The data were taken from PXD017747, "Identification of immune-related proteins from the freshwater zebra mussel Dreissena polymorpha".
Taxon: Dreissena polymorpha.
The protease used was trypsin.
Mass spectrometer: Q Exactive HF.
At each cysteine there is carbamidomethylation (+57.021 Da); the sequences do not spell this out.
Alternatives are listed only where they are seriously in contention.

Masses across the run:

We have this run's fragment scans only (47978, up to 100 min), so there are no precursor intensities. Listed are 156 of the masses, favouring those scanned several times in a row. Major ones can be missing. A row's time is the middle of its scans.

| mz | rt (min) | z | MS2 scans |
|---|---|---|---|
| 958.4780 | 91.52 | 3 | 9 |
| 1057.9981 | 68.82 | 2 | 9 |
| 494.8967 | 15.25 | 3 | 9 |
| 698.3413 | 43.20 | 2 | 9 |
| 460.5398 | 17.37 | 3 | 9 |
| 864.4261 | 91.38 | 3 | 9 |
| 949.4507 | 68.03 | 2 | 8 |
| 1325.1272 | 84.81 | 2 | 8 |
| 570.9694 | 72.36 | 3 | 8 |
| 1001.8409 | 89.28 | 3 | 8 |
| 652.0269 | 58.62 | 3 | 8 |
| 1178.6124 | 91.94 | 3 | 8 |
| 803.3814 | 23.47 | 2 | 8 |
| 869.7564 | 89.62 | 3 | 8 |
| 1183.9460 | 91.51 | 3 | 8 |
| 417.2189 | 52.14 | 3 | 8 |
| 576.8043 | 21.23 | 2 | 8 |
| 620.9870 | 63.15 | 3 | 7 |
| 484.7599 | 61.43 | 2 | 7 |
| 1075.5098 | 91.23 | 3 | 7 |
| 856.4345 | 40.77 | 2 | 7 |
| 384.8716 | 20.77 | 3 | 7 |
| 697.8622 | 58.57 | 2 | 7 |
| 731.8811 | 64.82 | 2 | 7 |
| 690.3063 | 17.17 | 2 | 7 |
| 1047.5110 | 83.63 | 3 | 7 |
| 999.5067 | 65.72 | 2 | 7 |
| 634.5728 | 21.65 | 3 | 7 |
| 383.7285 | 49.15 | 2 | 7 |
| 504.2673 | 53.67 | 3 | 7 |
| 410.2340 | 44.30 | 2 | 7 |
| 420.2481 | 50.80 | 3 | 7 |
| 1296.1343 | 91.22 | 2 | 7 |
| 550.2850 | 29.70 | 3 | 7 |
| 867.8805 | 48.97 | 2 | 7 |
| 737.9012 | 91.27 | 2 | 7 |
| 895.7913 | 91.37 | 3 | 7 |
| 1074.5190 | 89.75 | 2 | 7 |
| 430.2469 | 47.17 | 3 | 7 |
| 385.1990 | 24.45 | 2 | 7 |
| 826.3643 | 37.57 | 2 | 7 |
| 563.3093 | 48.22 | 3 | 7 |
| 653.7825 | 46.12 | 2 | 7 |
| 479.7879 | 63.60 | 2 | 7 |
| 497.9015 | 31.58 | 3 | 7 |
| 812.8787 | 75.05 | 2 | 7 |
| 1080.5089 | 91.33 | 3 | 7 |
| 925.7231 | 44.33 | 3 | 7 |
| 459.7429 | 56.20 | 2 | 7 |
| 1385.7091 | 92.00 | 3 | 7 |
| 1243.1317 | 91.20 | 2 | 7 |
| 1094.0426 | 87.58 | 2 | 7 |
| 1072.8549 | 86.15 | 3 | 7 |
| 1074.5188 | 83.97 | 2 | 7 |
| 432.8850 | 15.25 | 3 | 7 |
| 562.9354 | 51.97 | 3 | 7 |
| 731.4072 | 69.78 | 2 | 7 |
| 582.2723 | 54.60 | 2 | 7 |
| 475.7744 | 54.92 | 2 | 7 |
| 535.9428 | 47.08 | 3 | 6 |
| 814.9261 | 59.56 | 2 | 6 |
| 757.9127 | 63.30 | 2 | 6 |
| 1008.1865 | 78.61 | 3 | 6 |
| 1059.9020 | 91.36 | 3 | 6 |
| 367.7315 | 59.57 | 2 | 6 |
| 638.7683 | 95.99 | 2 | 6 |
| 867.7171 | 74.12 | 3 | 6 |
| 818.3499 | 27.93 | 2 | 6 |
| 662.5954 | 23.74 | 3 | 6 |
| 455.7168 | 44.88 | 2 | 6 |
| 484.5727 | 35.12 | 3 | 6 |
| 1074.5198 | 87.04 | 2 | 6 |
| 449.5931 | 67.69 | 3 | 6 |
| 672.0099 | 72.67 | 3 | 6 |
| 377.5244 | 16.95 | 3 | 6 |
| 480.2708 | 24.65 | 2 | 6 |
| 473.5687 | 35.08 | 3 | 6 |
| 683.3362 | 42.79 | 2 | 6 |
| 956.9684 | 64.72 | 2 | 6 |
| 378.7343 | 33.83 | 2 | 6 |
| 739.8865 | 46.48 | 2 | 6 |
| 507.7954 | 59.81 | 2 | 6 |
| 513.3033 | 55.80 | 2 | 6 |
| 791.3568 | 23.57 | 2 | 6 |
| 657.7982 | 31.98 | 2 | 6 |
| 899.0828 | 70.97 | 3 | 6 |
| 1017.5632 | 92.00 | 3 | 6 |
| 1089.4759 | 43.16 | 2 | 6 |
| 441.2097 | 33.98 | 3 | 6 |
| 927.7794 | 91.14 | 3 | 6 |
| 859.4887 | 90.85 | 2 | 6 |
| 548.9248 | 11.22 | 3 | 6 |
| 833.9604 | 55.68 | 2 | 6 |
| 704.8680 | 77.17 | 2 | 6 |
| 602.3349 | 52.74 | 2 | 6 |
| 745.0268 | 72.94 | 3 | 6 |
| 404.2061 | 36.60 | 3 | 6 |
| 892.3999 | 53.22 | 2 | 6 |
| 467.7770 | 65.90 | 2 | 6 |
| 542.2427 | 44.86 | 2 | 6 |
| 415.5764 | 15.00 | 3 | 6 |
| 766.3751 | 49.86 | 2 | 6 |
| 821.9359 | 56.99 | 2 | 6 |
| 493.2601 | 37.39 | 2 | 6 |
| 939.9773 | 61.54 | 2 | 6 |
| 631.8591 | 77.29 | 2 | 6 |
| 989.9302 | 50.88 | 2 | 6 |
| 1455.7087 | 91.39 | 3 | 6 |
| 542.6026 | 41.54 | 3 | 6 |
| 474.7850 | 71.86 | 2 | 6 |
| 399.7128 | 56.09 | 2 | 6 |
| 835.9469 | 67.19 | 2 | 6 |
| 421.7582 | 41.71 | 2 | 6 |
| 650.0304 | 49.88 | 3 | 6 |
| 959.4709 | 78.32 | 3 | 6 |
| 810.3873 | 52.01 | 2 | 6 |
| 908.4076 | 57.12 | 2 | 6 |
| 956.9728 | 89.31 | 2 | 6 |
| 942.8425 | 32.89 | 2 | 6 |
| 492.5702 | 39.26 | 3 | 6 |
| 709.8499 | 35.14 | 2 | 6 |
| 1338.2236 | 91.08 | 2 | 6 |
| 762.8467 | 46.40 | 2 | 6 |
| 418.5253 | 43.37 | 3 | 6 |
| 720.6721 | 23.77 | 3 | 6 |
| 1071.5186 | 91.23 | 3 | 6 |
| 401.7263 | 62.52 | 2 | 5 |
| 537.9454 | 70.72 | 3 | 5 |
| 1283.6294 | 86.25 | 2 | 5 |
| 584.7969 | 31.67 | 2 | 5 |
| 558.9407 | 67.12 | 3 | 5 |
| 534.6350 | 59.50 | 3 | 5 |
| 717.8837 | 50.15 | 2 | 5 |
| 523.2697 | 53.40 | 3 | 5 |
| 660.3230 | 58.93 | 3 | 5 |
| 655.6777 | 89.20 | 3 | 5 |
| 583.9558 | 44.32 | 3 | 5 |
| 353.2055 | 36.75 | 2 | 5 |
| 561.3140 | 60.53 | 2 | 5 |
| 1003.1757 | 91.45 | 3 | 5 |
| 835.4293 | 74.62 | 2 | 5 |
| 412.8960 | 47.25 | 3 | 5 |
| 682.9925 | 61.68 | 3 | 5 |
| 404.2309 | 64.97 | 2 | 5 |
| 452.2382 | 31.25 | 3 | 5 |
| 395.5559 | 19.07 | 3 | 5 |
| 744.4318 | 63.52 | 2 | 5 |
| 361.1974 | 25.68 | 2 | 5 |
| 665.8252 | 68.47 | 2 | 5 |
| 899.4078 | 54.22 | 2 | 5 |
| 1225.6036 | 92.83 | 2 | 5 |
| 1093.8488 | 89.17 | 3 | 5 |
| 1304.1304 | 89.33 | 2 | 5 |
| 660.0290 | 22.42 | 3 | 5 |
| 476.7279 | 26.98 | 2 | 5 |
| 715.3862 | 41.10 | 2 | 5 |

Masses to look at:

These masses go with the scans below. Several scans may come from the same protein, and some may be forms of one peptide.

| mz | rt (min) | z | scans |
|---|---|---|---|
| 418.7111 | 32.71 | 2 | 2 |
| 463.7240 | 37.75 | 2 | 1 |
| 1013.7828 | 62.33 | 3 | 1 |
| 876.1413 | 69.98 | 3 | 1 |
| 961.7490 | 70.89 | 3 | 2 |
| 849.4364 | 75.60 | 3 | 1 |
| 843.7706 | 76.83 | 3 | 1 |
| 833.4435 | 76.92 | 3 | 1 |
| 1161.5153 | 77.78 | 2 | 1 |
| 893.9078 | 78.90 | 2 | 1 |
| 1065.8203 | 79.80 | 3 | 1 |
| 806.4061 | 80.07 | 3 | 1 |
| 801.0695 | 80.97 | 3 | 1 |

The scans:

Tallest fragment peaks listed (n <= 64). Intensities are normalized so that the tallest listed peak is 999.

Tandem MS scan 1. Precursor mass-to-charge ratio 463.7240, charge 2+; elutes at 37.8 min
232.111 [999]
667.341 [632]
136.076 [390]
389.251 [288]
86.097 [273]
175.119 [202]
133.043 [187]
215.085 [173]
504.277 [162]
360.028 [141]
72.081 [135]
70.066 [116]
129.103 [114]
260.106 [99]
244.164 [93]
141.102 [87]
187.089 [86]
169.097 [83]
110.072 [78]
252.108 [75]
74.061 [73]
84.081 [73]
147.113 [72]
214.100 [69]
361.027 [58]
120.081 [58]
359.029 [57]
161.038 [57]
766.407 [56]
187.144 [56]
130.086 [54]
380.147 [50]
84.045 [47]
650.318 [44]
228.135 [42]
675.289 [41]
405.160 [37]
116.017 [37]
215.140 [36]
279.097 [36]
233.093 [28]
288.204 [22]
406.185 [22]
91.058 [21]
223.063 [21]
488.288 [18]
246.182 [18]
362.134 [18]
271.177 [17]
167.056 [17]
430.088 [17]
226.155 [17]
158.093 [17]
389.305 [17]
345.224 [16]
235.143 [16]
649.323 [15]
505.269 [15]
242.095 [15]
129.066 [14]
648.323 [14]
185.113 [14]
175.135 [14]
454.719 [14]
Likeliest peptide: CVYDTIR, probability 99%
Source protein: Metalloendopeptidase (DPMN_149958, A0A9D4FCS7)
Fragment annotation: {"imm(V)": 72.081, "imm(T)": 74.061, "imm(L/I)": 86.097, "a1": 133.043, "imm(Y)": 136.076, "y1-NH3": 158.093, "y1": 175.119, "internal TI-CO": 187.144, "internal TI": 215.140, "a2": 232.111, "b2-H2O": 242.095, "b2": 260.106, "y2-NH3": 271.177, "internal YD": 279.097, "y2": 288.204, "internal YDT-H2O": 362.134, "internal YDT": 380.147, "y3": 389.251, "b3-H2O": 405.160, "precursor-H2O^2": 454.719, "y4": 504.277, "y5-NH3": 650.318, "y5": 667.341, "y6": 766.407}

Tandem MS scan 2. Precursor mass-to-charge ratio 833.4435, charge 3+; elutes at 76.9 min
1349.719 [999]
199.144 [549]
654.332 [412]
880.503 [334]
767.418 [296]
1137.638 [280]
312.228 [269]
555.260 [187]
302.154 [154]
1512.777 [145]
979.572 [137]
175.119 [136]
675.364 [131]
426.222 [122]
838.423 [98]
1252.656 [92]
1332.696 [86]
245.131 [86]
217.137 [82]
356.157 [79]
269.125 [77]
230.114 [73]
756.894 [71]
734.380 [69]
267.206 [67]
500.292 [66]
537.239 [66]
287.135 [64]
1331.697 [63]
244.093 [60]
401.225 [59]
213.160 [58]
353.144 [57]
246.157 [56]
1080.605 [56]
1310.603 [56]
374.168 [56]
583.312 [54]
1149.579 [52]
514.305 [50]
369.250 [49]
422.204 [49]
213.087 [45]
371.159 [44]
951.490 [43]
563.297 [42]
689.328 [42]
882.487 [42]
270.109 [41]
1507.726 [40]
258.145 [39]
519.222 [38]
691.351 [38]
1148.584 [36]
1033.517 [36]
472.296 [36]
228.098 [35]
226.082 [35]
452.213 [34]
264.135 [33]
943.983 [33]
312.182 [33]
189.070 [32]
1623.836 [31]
Likeliest peptide: VVLMGLSGTQYPDGTVLIVENHR, probability 99%
Source protein: Metalloendopeptidase (DPMN_149958, A0A9D4FCS7)
Fragment annotation: {"y1": 175.119, "internal MG": 189.070, "b2": 199.144, "internal PD": 213.087, "internal VL": 213.160, "internal LM-CO": 217.137, "internal EN-H2O": 226.082, "internal TQ": 230.114, "internal EN": 244.093, "internal LM": 245.131, "internal GLS": 258.145, "internal GTQ-H2O": 269.125, "internal PDG": 270.109, "internal GTQ": 287.135, "internal LMG": 302.154, "y2": 312.182, "b3": 312.228, "internal PDGT": 371.159, "internal SGTQ": 374.168, "internal VLMG": 401.225, "y3": 426.222, "a5": 472.296, "b5": 500.292, "y4": 555.260, "internal PDGTVL": 583.312, "y5": 654.332, "y12^2": 675.364, "y13^2": 756.894, "y6": 767.418, "y7": 880.503, "y8": 979.572, "y9": 1080.605, "y10": 1137.638, "y11": 1252.656, "y12-H2O": 1331.697, "y12-NH3": 1332.696, "y12": 1349.719, "y13": 1512.777, "y14-NH3": 1623.836}

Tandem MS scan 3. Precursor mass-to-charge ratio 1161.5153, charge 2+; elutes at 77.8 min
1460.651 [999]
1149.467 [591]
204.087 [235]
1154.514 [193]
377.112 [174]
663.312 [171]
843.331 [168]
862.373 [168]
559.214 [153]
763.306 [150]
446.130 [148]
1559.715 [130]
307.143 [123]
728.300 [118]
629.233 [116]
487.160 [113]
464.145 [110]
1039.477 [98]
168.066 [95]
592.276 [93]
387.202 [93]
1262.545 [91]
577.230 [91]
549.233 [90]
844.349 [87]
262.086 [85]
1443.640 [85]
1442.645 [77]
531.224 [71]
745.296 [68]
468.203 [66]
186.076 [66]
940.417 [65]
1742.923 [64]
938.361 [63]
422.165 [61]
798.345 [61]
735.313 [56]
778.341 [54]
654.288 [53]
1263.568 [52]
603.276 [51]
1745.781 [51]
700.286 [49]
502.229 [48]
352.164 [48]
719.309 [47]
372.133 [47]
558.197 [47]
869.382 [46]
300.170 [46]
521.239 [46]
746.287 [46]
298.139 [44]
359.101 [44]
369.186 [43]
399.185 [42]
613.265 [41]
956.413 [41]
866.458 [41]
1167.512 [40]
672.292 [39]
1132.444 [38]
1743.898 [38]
Likeliest peptide: CTDSLWVPTLPNCDAAVDCK, probability 99%
Source protein: Metalloendopeptidase (DPMN_149958, A0A9D4FCS7)
Fragment annotation: {"b2": 262.086, "internal LW": 300.170, "y2": 307.143, "b3-H2O": 359.101, "internal PNC": 372.133, "b3": 377.112, "internal SLW": 387.202, "y3": 422.165, "b4-H2O": 446.130, "b4": 464.145, "internal PNCD": 487.160, "internal DSLW": 502.229, "y4": 521.239, "a5": 549.233, "internal PNCDA": 558.197, "b5-H2O": 559.214, "b5": 577.230, "y5": 592.276, "internal PNCDAA": 629.233, "y6": 663.312, "a6": 735.313, "b6-H2O": 745.296, "b6": 763.306, "y7": 778.341, "b7": 862.373, "y8": 938.361, "y10-NH3": 1132.444, "y10": 1149.467, "y11": 1262.545, "y13-H2O": 1442.645, "y13-H2O+i": 1443.640, "y13": 1460.651, "y14": 1559.715, "y15": 1745.781}

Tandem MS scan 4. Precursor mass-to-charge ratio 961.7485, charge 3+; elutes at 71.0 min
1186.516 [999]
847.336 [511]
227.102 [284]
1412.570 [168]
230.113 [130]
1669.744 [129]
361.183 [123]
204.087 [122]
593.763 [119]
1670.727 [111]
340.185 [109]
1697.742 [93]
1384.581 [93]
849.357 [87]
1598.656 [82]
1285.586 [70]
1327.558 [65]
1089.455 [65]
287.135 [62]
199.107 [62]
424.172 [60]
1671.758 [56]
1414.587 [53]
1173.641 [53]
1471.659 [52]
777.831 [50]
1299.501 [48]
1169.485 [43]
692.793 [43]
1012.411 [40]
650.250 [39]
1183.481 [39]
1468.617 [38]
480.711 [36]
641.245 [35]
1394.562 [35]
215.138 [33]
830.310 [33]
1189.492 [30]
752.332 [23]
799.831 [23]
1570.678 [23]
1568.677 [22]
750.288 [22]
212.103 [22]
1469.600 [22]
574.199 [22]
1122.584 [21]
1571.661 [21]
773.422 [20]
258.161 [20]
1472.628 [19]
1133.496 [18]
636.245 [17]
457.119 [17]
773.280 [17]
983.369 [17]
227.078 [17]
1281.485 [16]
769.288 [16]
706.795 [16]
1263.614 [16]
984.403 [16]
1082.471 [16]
Likeliest peptide: TQGYDSECRDSIWVPELPNCDADR, probability 99%
Source protein: Metalloendopeptidase (DPMN_149958, A0A9D4FCS7)
Fragment annotation: {"internal PE-CO": 199.107, "b2-H2O": 212.103, "internal PE": 227.102, "b2": 230.113, "b3": 287.135, "internal PEL": 340.185, "y3": 361.183, "y7^2": 424.172, "y8^2": 480.711, "y10^2": 593.763, "y5": 636.245, "b11-H2O^2": 641.245, "b11^2": 650.250, "b12^2": 706.795, "y6": 750.288, "b13^2": 799.831, "y7-NH3": 830.310, "y7": 847.336, "b14^2": 849.357, "y9": 1089.455, "y10-NH3": 1169.485, "y10": 1186.516, "b11-H2O": 1281.485, "y11": 1285.586, "b11": 1299.501, "y22^2": 1327.558, "a12": 1384.581, "b12-H2O": 1394.562, "b12": 1412.570, "y12": 1471.659, "b13": 1598.656, "y14": 1671.758, "b14": 1697.742}

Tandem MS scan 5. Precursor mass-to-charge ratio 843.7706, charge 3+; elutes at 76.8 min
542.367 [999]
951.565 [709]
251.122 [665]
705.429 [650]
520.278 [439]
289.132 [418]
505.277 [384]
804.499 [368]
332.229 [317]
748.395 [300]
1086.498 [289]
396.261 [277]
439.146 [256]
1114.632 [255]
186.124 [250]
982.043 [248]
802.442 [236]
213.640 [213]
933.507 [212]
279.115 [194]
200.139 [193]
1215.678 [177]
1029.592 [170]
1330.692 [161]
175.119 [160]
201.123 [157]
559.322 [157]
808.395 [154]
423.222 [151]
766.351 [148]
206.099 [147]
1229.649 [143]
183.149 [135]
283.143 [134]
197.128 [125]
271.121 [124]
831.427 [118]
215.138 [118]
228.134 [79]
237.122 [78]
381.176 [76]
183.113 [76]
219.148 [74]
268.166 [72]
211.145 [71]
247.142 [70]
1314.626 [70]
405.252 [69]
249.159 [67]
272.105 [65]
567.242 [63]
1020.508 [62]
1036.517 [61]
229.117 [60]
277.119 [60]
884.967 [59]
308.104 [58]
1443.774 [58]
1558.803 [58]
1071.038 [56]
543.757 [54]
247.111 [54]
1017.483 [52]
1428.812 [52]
Likeliest peptide: MFCKPPPIDLDTYFVYPIGKK, probability 99%
Source protein: Metalloendopeptidase (DPMN_149958, A0A9D4FCS7)
Fragment annotation: {"internal PI-CO": 183.149, "internal GK": 186.124, "internal ID-CO": 201.123, "internal PI": 211.145, "internal FV-CO": 219.148, "internal ID": 229.117, "internal FV": 247.142, "a2": 251.122, "internal PIG": 268.166, "b2": 279.115, "internal CK": 289.132, "internal FC": 308.104, "y3": 332.229, "b6^2": 381.176, "internal PIGK": 396.261, "internal PPPI": 405.252, "internal PPID": 423.222, "b3": 439.146, "internal PPPID": 520.278, "y5": 542.367, "b9^2": 543.757, "b4": 567.242, "y6": 705.429, "y7": 804.499, "y15^2": 884.967, "y16^2": 933.507, "y8": 951.565, "y17^2": 982.043, "b9": 1086.498, "y9": 1114.632, "y10": 1215.678, "b11": 1314.626, "y11": 1330.692, "y12": 1443.774, "y13": 1558.803}

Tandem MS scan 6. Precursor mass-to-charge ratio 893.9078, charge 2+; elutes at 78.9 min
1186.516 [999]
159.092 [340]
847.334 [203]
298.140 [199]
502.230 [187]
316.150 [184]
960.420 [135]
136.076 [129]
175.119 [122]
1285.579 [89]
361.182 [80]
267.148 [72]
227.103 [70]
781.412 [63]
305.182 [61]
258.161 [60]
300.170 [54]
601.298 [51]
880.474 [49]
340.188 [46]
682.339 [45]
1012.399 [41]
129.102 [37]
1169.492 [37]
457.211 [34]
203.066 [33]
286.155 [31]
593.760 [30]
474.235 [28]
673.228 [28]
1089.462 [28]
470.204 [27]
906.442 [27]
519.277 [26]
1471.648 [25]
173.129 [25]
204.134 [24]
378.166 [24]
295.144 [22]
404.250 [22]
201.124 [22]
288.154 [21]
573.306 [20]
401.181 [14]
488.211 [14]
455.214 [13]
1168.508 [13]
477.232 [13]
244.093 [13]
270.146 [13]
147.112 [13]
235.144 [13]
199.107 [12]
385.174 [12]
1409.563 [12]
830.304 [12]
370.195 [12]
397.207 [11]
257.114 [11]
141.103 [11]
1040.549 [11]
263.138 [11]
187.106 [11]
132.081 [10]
Relative to scan 4, the neutral mass is about 1096.42 Da lighter. Shared peaks include that scan's y3, y7, y9, y10, y10^2, y11 and y12. Shifted by that mass: that scan's b12 to 316.150 (b3 here), b13 to 502.230 (b4 here).
Likeliest peptide: DSIWVPELPNCDADR, probability 99%
Source protein: Metalloendopeptidase (DPMN_149958, A0A9D4FCS7)
Fragment annotation: {"imm(W)": 159.092, "internal SI-CO": 173.129, "y1": 175.119, "internal PE-CO": 199.107, "internal SI": 201.124, "b2": 203.066, "internal PE": 227.103, "internal WV-CO": 258.161, "internal WV": 286.155, "a3": 288.154, "b3-H2O": 298.140, "internal IW": 300.170, "b3": 316.150, "internal PEL": 340.188, "y3": 361.182, "a4": 474.235, "b4": 502.230, "a5": 573.306, "y10^2": 593.760, "b5": 601.298, "internal PNCDAD": 673.228, "y7-NH3": 830.304, "y7": 847.334, "y8": 960.420, "y9": 1089.462, "y10-H2O": 1168.508, "y10-NH3": 1169.492, "y10": 1186.516, "y11": 1285.579, "y12": 1471.648}

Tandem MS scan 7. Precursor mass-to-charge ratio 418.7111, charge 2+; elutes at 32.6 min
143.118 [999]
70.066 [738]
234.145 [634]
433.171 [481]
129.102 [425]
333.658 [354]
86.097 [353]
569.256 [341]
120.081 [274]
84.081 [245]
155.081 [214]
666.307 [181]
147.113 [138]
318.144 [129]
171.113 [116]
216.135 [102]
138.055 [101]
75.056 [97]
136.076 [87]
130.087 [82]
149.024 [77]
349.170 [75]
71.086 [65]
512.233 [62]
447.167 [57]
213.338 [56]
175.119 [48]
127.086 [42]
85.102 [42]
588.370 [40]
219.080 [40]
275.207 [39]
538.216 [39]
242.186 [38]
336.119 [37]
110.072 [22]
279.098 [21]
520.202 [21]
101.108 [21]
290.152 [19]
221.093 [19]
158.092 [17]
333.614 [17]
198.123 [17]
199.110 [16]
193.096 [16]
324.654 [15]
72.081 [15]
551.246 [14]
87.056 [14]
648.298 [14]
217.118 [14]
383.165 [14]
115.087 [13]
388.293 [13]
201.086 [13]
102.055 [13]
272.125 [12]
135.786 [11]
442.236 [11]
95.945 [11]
Likeliest peptide: GIPGYDSK, probability 99%
Source protein: Metalloendopeptidase (DPMN_149958, A0A9D4FCS7)
Fragment annotation: {"imm(P)": 70.066, "imm(K-NH3)": 84.081, "imm(L/I)": 86.097, "imm(K)": 101.108, "internal PG-CO": 127.086, "y1-H2O": 129.102, "y1-NH3": 130.087, "imm(Y)": 136.076, "a2": 143.118, "y1": 147.113, "internal PG": 155.081, "b2": 171.113, "internal GY-CO": 193.096, "y2-H2O": 216.135, "y2-NH3": 217.118, "internal GY": 221.093, "y2": 234.145, "internal YD": 279.098, "internal PGY": 318.144, "y6-H2O^2": 324.654, "y6^2": 333.658, "internal GYD": 336.119, "y3": 349.170, "internal PGYD": 433.171, "y4": 512.233, "internal PGYDS": 520.202, "y5-H2O": 551.246, "y5": 569.256, "y6-H2O": 648.298, "y6": 666.307}

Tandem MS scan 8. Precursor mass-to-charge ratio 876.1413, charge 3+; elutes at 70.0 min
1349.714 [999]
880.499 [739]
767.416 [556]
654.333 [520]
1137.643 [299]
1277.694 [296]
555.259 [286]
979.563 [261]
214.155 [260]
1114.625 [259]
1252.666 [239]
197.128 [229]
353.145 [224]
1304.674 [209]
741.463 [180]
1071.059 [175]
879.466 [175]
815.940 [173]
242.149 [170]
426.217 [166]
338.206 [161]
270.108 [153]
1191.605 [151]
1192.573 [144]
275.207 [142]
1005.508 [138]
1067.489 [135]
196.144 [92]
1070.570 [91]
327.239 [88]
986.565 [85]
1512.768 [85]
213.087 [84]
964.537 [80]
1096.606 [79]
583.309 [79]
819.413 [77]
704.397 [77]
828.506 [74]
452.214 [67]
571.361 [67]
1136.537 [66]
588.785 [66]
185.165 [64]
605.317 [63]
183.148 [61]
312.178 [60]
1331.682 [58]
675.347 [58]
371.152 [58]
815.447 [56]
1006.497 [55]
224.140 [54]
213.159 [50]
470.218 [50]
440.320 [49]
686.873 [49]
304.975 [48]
Compared with scan 2, the neutral mass is about 128.09 Da heavier. Shared peaks include scan 2's y5, y6, y7, y8, y10, y11, y12 and y13. Shifted by that mass: scan 2's b2 to 327.239 (b3 here), b3 to 440.320 (b4 here).
Likeliest peptide: KVVLMGLSGTQYPDGTVLIVENHR, probability 99%
Source protein: Metalloendopeptidase (DPMN_149958, A0A9D4FCS7)
Fragment annotation: {"internal VL-CO": 185.165, "internal PD": 213.087, "internal VL": 213.159, "internal PDG": 270.108, "y2": 312.178, "b3": 327.239, "y3": 426.217, "b4": 440.320, "y4": 555.259, "b5": 571.361, "internal PDGTVL": 583.309, "y5": 654.333, "b7": 741.463, "y6": 767.416, "b8": 828.506, "y7": 880.499, "y8": 979.563, "b10": 986.565, "b11-H2O": 1096.606, "b11": 1114.625, "y10": 1137.643, "y22-NH3^2": 1191.605, "y11": 1252.666, "b12": 1277.694, "y12-H2O": 1331.682, "y12": 1349.714, "y13": 1512.768}

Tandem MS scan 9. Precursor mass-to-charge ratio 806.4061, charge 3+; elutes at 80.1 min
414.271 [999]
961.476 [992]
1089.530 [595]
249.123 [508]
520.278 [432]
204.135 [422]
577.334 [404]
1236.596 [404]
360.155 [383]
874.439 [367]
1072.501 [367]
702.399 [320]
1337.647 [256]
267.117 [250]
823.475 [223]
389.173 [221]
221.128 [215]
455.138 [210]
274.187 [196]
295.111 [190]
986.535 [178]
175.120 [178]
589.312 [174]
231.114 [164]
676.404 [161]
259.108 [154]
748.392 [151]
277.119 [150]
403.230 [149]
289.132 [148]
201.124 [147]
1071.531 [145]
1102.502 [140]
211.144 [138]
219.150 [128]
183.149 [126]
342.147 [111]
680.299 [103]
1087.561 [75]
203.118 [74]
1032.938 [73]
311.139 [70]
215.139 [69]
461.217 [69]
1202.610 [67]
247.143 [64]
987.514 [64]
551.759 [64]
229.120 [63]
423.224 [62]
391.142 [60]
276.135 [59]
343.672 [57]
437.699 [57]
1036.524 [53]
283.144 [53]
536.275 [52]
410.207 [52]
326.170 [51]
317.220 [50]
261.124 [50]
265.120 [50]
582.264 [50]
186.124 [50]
Likeliest peptide: M(ox)FCKPPPIDLDTYFVYPIGK, probability 99%
Source protein: Metalloendopeptidase (DPMN_149958, A0A9D4FCS7)
Fragment annotation: {"y2-H2O": 186.124, "y2": 204.135, "b2-CH4SO": 231.114, "a2": 267.117, "b2": 295.111, "y3": 317.220, "internal PID": 326.170, "b6^2": 389.173, "b3-CH4SO": 391.142, "internal YFV": 410.207, "y4": 414.271, "internal PPID": 423.224, "b7^2": 437.699, "b3": 455.138, "internal PPPID": 520.278, "b9^2": 551.759, "y5": 577.334, "y6": 676.404, "b5": 680.299, "y7": 823.475, "y8": 986.535, "y9": 1087.561, "b9": 1102.502, "y10": 1202.610}
Further peaks fit a co-eluting peptide: EFTFQSGDLWEVR, charge 2, m/z 807.38; its peaks: y1 175.120, y2 274.187, b2 277.119, y3 403.230, y4 589.312, y7 874.439, y8 961.476, y9 1089.530, y10 1236.596, y11 1337.647

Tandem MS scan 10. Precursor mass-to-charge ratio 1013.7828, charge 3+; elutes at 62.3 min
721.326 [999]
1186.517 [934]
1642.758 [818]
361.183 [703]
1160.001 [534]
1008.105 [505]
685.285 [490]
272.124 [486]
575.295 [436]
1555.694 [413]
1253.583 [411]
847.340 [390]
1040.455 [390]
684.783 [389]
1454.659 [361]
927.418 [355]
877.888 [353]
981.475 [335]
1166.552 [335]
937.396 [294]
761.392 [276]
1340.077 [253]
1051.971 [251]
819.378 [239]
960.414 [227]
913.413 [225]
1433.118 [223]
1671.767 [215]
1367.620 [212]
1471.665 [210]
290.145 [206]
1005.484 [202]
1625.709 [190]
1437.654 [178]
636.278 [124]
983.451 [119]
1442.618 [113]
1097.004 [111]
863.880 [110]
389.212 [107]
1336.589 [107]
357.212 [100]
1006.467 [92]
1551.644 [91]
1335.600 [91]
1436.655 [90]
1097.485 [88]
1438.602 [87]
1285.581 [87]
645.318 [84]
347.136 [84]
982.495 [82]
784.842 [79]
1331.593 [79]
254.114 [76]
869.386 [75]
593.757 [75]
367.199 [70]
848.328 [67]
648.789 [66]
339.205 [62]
Against scan 4, this peptide measures about 156.10 Da heavier. Shared peaks include that scan's y3, y7, y10, y10^2, y11, y12 and y14. Shifted by that mass, divided by the ion's charge: that scan's b12^2 to 784.842 (b13^2 here), b13^2 to 877.888 (b14^2 here), b14^2 to 927.418 (b15^2 here).
Likeliest peptide: RTQGYDSECRDSIWVPELPNCDADR, probability 90%
Source protein: Metalloendopeptidase (DPMN_149958, A0A9D4FCS7)
Fragment annotation: {"y2": 290.145, "y3": 361.183, "y10^2": 593.757, "b11^2": 684.783, "b11^2+i": 685.285, "b6": 721.326, "b13^2": 784.842, "y7": 847.340, "b14^2": 877.888, "b15^2": 927.418, "b8": 937.396, "y8": 960.414, "precursor-NH3^3": 1008.105, "b17^2": 1040.455, "y17^2": 1051.971, "b18^2": 1097.004, "y19^2": 1160.001, "y10": 1186.517, "y11": 1285.581, "b22^2": 1340.077, "b24^2": 1433.118, "y12-NH3": 1454.659, "y12": 1471.665, "b13-NH3": 1551.644, "y14": 1671.767}
Further peaks fit a co-eluting peptide: EAAISTSNSGQGYSVWVDR, charge 2, m/z 1013.98; its peaks: b3 272.124, y3 389.212, y4 575.295, y6 761.392, y8 981.475, y10 1166.552, y11 1253.583

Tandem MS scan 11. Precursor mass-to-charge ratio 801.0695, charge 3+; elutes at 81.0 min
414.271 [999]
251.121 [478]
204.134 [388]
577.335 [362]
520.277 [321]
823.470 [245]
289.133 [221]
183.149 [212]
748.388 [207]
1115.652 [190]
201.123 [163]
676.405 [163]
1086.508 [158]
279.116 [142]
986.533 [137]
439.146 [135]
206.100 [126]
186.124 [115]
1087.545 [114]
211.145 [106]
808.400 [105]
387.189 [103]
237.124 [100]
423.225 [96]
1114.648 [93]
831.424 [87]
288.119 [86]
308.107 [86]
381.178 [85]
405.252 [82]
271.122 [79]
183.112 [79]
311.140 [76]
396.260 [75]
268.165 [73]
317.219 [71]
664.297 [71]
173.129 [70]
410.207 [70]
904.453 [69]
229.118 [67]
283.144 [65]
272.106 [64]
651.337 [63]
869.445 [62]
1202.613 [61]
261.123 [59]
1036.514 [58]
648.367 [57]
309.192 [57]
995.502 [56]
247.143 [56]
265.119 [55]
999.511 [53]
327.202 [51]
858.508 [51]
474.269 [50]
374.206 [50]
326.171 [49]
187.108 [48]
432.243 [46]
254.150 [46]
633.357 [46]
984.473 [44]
Compared with scan 9, this peptide measures about 16.01 Da lighter. Recurring here: scan 9's y2, y3, y4, y5, y6, y7, y8 and y10. Shifted by that mass, divided by the ion's charge: scan 9's b5 to 664.297, b6^2 to 381.178, b9 to 1086.508.
Likeliest peptide: MFCKPPPIDLDTYFVYPIGK, probability 99%
Source protein: Metalloendopeptidase (DPMN_149958, A0A9D4FCS7)
Fragment annotation: {"internal PI-CO": 183.149, "y2-H2O": 186.124, "y2-NH3": 187.108, "internal ID-CO": 201.123, "y2": 204.134, "internal PI": 211.145, "internal ID": 229.118, "internal TY-CO": 237.124, "internal FV": 247.143, "a2": 251.121, "internal YP": 261.123, "internal TY": 265.119, "internal PIG": 268.165, "b2": 279.116, "internal YF-CO": 283.144, "internal CK": 289.133, "internal FC": 308.107, "internal YF": 311.140, "y3": 317.219, "internal PID": 326.171, "internal YPI": 374.206, "b6^2": 381.178, "y4-H2O": 396.260, "internal PPPI": 405.252, "internal YFV": 410.207, "y4": 414.271, "internal PPID": 423.225, "b3": 439.146, "internal PPPID": 520.277, "y5": 577.335, "internal PPPIDL": 633.357, "internal PPIDLD": 651.337, "b5": 664.297, "y6": 676.405, "y7": 823.470, "y8": 986.533, "b9": 1086.508, "y10": 1202.613}

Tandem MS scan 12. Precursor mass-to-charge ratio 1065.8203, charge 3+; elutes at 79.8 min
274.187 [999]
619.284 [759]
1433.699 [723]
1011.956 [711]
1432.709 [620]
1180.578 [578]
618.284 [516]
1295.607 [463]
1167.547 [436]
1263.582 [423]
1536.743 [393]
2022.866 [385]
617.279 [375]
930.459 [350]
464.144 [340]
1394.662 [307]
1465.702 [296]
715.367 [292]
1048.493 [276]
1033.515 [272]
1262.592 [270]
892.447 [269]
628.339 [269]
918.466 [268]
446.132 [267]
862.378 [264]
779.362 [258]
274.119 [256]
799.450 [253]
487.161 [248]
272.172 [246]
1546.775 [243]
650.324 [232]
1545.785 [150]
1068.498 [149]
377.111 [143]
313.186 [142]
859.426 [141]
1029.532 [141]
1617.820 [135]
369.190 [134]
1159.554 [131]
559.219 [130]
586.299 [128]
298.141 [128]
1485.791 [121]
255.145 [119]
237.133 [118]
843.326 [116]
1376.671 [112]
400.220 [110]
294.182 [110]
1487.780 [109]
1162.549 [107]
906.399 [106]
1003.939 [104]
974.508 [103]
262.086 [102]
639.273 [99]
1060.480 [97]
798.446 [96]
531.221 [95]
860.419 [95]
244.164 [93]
Relative to scan 3, this peptide measures about 873.42 Da heavier. The peaks in common include scan 3's b2, b3, b4 and b7. Moved by the same mass: scan 3's y2 to 1180.578 (y9 here), y3 to 1295.607 (y10 here), y4 to 1394.662 (y11 here), y5 to 1465.702 (y12 here), y6 to 1536.743 (y13 here).
Likeliest peptide: CTDSLWVPTLPNCDAAVDCKIENFDVR, probability 99%
Source protein: Metalloendopeptidase (DPMN_149958, A0A9D4FCS7)
Fragment annotation: {"b2": 262.086, "y2": 274.187, "b3": 377.111, "b4-H2O": 446.132, "b4": 464.144, "internal PNCD": 487.161, "b5-H2O": 559.219, "y5": 650.324, "y6": 779.362, "b7": 862.378, "y7": 892.447, "y15^2": 906.399, "y17^2": 1011.956, "b9": 1060.480, "y18^2": 1068.498, "y9-H2O": 1162.549, "y20^2": 1167.547, "y9": 1180.578, "y10": 1295.607, "y11-H2O": 1376.671, "y11": 1394.662, "y12": 1465.702, "y13": 1536.743, "y17": 2022.866}

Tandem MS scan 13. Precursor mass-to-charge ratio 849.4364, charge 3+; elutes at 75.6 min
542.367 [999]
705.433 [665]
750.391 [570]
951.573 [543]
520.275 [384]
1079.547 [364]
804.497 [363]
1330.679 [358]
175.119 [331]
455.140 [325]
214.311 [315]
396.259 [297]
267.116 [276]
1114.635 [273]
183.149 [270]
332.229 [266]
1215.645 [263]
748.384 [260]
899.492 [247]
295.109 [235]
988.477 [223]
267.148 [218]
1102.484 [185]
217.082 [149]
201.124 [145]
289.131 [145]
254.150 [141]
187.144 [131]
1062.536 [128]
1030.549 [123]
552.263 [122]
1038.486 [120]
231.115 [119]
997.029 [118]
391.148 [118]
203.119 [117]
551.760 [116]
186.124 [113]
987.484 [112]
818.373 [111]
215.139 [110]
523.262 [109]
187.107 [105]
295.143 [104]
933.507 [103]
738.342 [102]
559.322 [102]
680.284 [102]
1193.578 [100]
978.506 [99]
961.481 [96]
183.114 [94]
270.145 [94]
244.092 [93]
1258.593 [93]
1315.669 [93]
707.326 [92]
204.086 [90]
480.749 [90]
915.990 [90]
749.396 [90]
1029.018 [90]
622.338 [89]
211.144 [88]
Likeliest peptide: M(ox)FCKPPPIDLDTYFVYPIGKK selected as M+1, probability 99%
Source protein: Metalloendopeptidase (DPMN_149958, A0A9D4FCS7)
Fragment annotation: {"b2-CH4SO": 231.115, "a2": 267.116, "b2": 295.109, "y3": 332.229, "internal PIGK": 396.259, "b3": 455.140, "internal PPPID": 520.275, "y5": 542.367, "b9^2": 551.760, "b9^2+i": 552.263, "b5": 680.284, "y6": 705.433, "b12-H2O^2": 707.326, "y7": 804.497, "y16^2": 933.507, "y8": 951.573, "b8": 987.484, "y9": 1114.635, "y11": 1330.679}

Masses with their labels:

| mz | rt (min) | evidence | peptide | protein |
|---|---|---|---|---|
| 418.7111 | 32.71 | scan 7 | GIPGYDSK | Metalloendopeptidase (A0A9D4FCS7) |
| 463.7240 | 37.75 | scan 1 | CVYDTIR | Metalloendopeptidase (A0A9D4FCS7) |
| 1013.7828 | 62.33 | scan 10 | RTQGYDSECRDSIWVPELPNCDADR | Metalloendopeptidase (A0A9D4FCS7) |
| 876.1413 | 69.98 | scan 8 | KVVLMGLSGTQYPDGTVLIVENHR | Metalloendopeptidase (A0A9D4FCS7) |
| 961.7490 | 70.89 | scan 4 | TQGYDSECRDSIWVPELPNCDADR | Metalloendopeptidase (A0A9D4FCS7) |
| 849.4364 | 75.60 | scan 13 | M(ox)FCKPPPIDLDTYFVYPIGKK selected as M+1 | Metalloendopeptidase (A0A9D4FCS7) |
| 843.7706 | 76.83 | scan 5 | MFCKPPPIDLDTYFVYPIGKK | Metalloendopeptidase (A0A9D4FCS7) |
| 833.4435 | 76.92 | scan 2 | VVLMGLSGTQYPDGTVLIVENHR | Metalloendopeptidase (A0A9D4FCS7) |
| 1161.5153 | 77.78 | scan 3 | CTDSLWVPTLPNCDAAVDCK | Metalloendopeptidase (A0A9D4FCS7) |
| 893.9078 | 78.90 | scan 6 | DSIWVPELPNCDADR | Metalloendopeptidase (A0A9D4FCS7) |
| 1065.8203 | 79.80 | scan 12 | CTDSLWVPTLPNCDAAVDCKIENFDVR | Metalloendopeptidase (A0A9D4FCS7) |
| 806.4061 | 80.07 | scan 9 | M(ox)FCKPPPIDLDTYFVYPIGK | Metalloendopeptidase (A0A9D4FCS7) |
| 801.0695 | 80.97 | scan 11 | MFCKPPPIDLDTYFVYPIGK | Metalloendopeptidase (A0A9D4FCS7) |

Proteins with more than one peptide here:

- Scans 1, 2, 3, 4, 5, 6, 7, 8, 9, 10, 11, 12 and 13: 11 peptides of Metalloendopeptidase (DPMN_149958, A0A9D4FCS7). These scans cover residues 1087-1130, 1157-1163, 1197-1221 and 1262-1296 of its 1632 residues.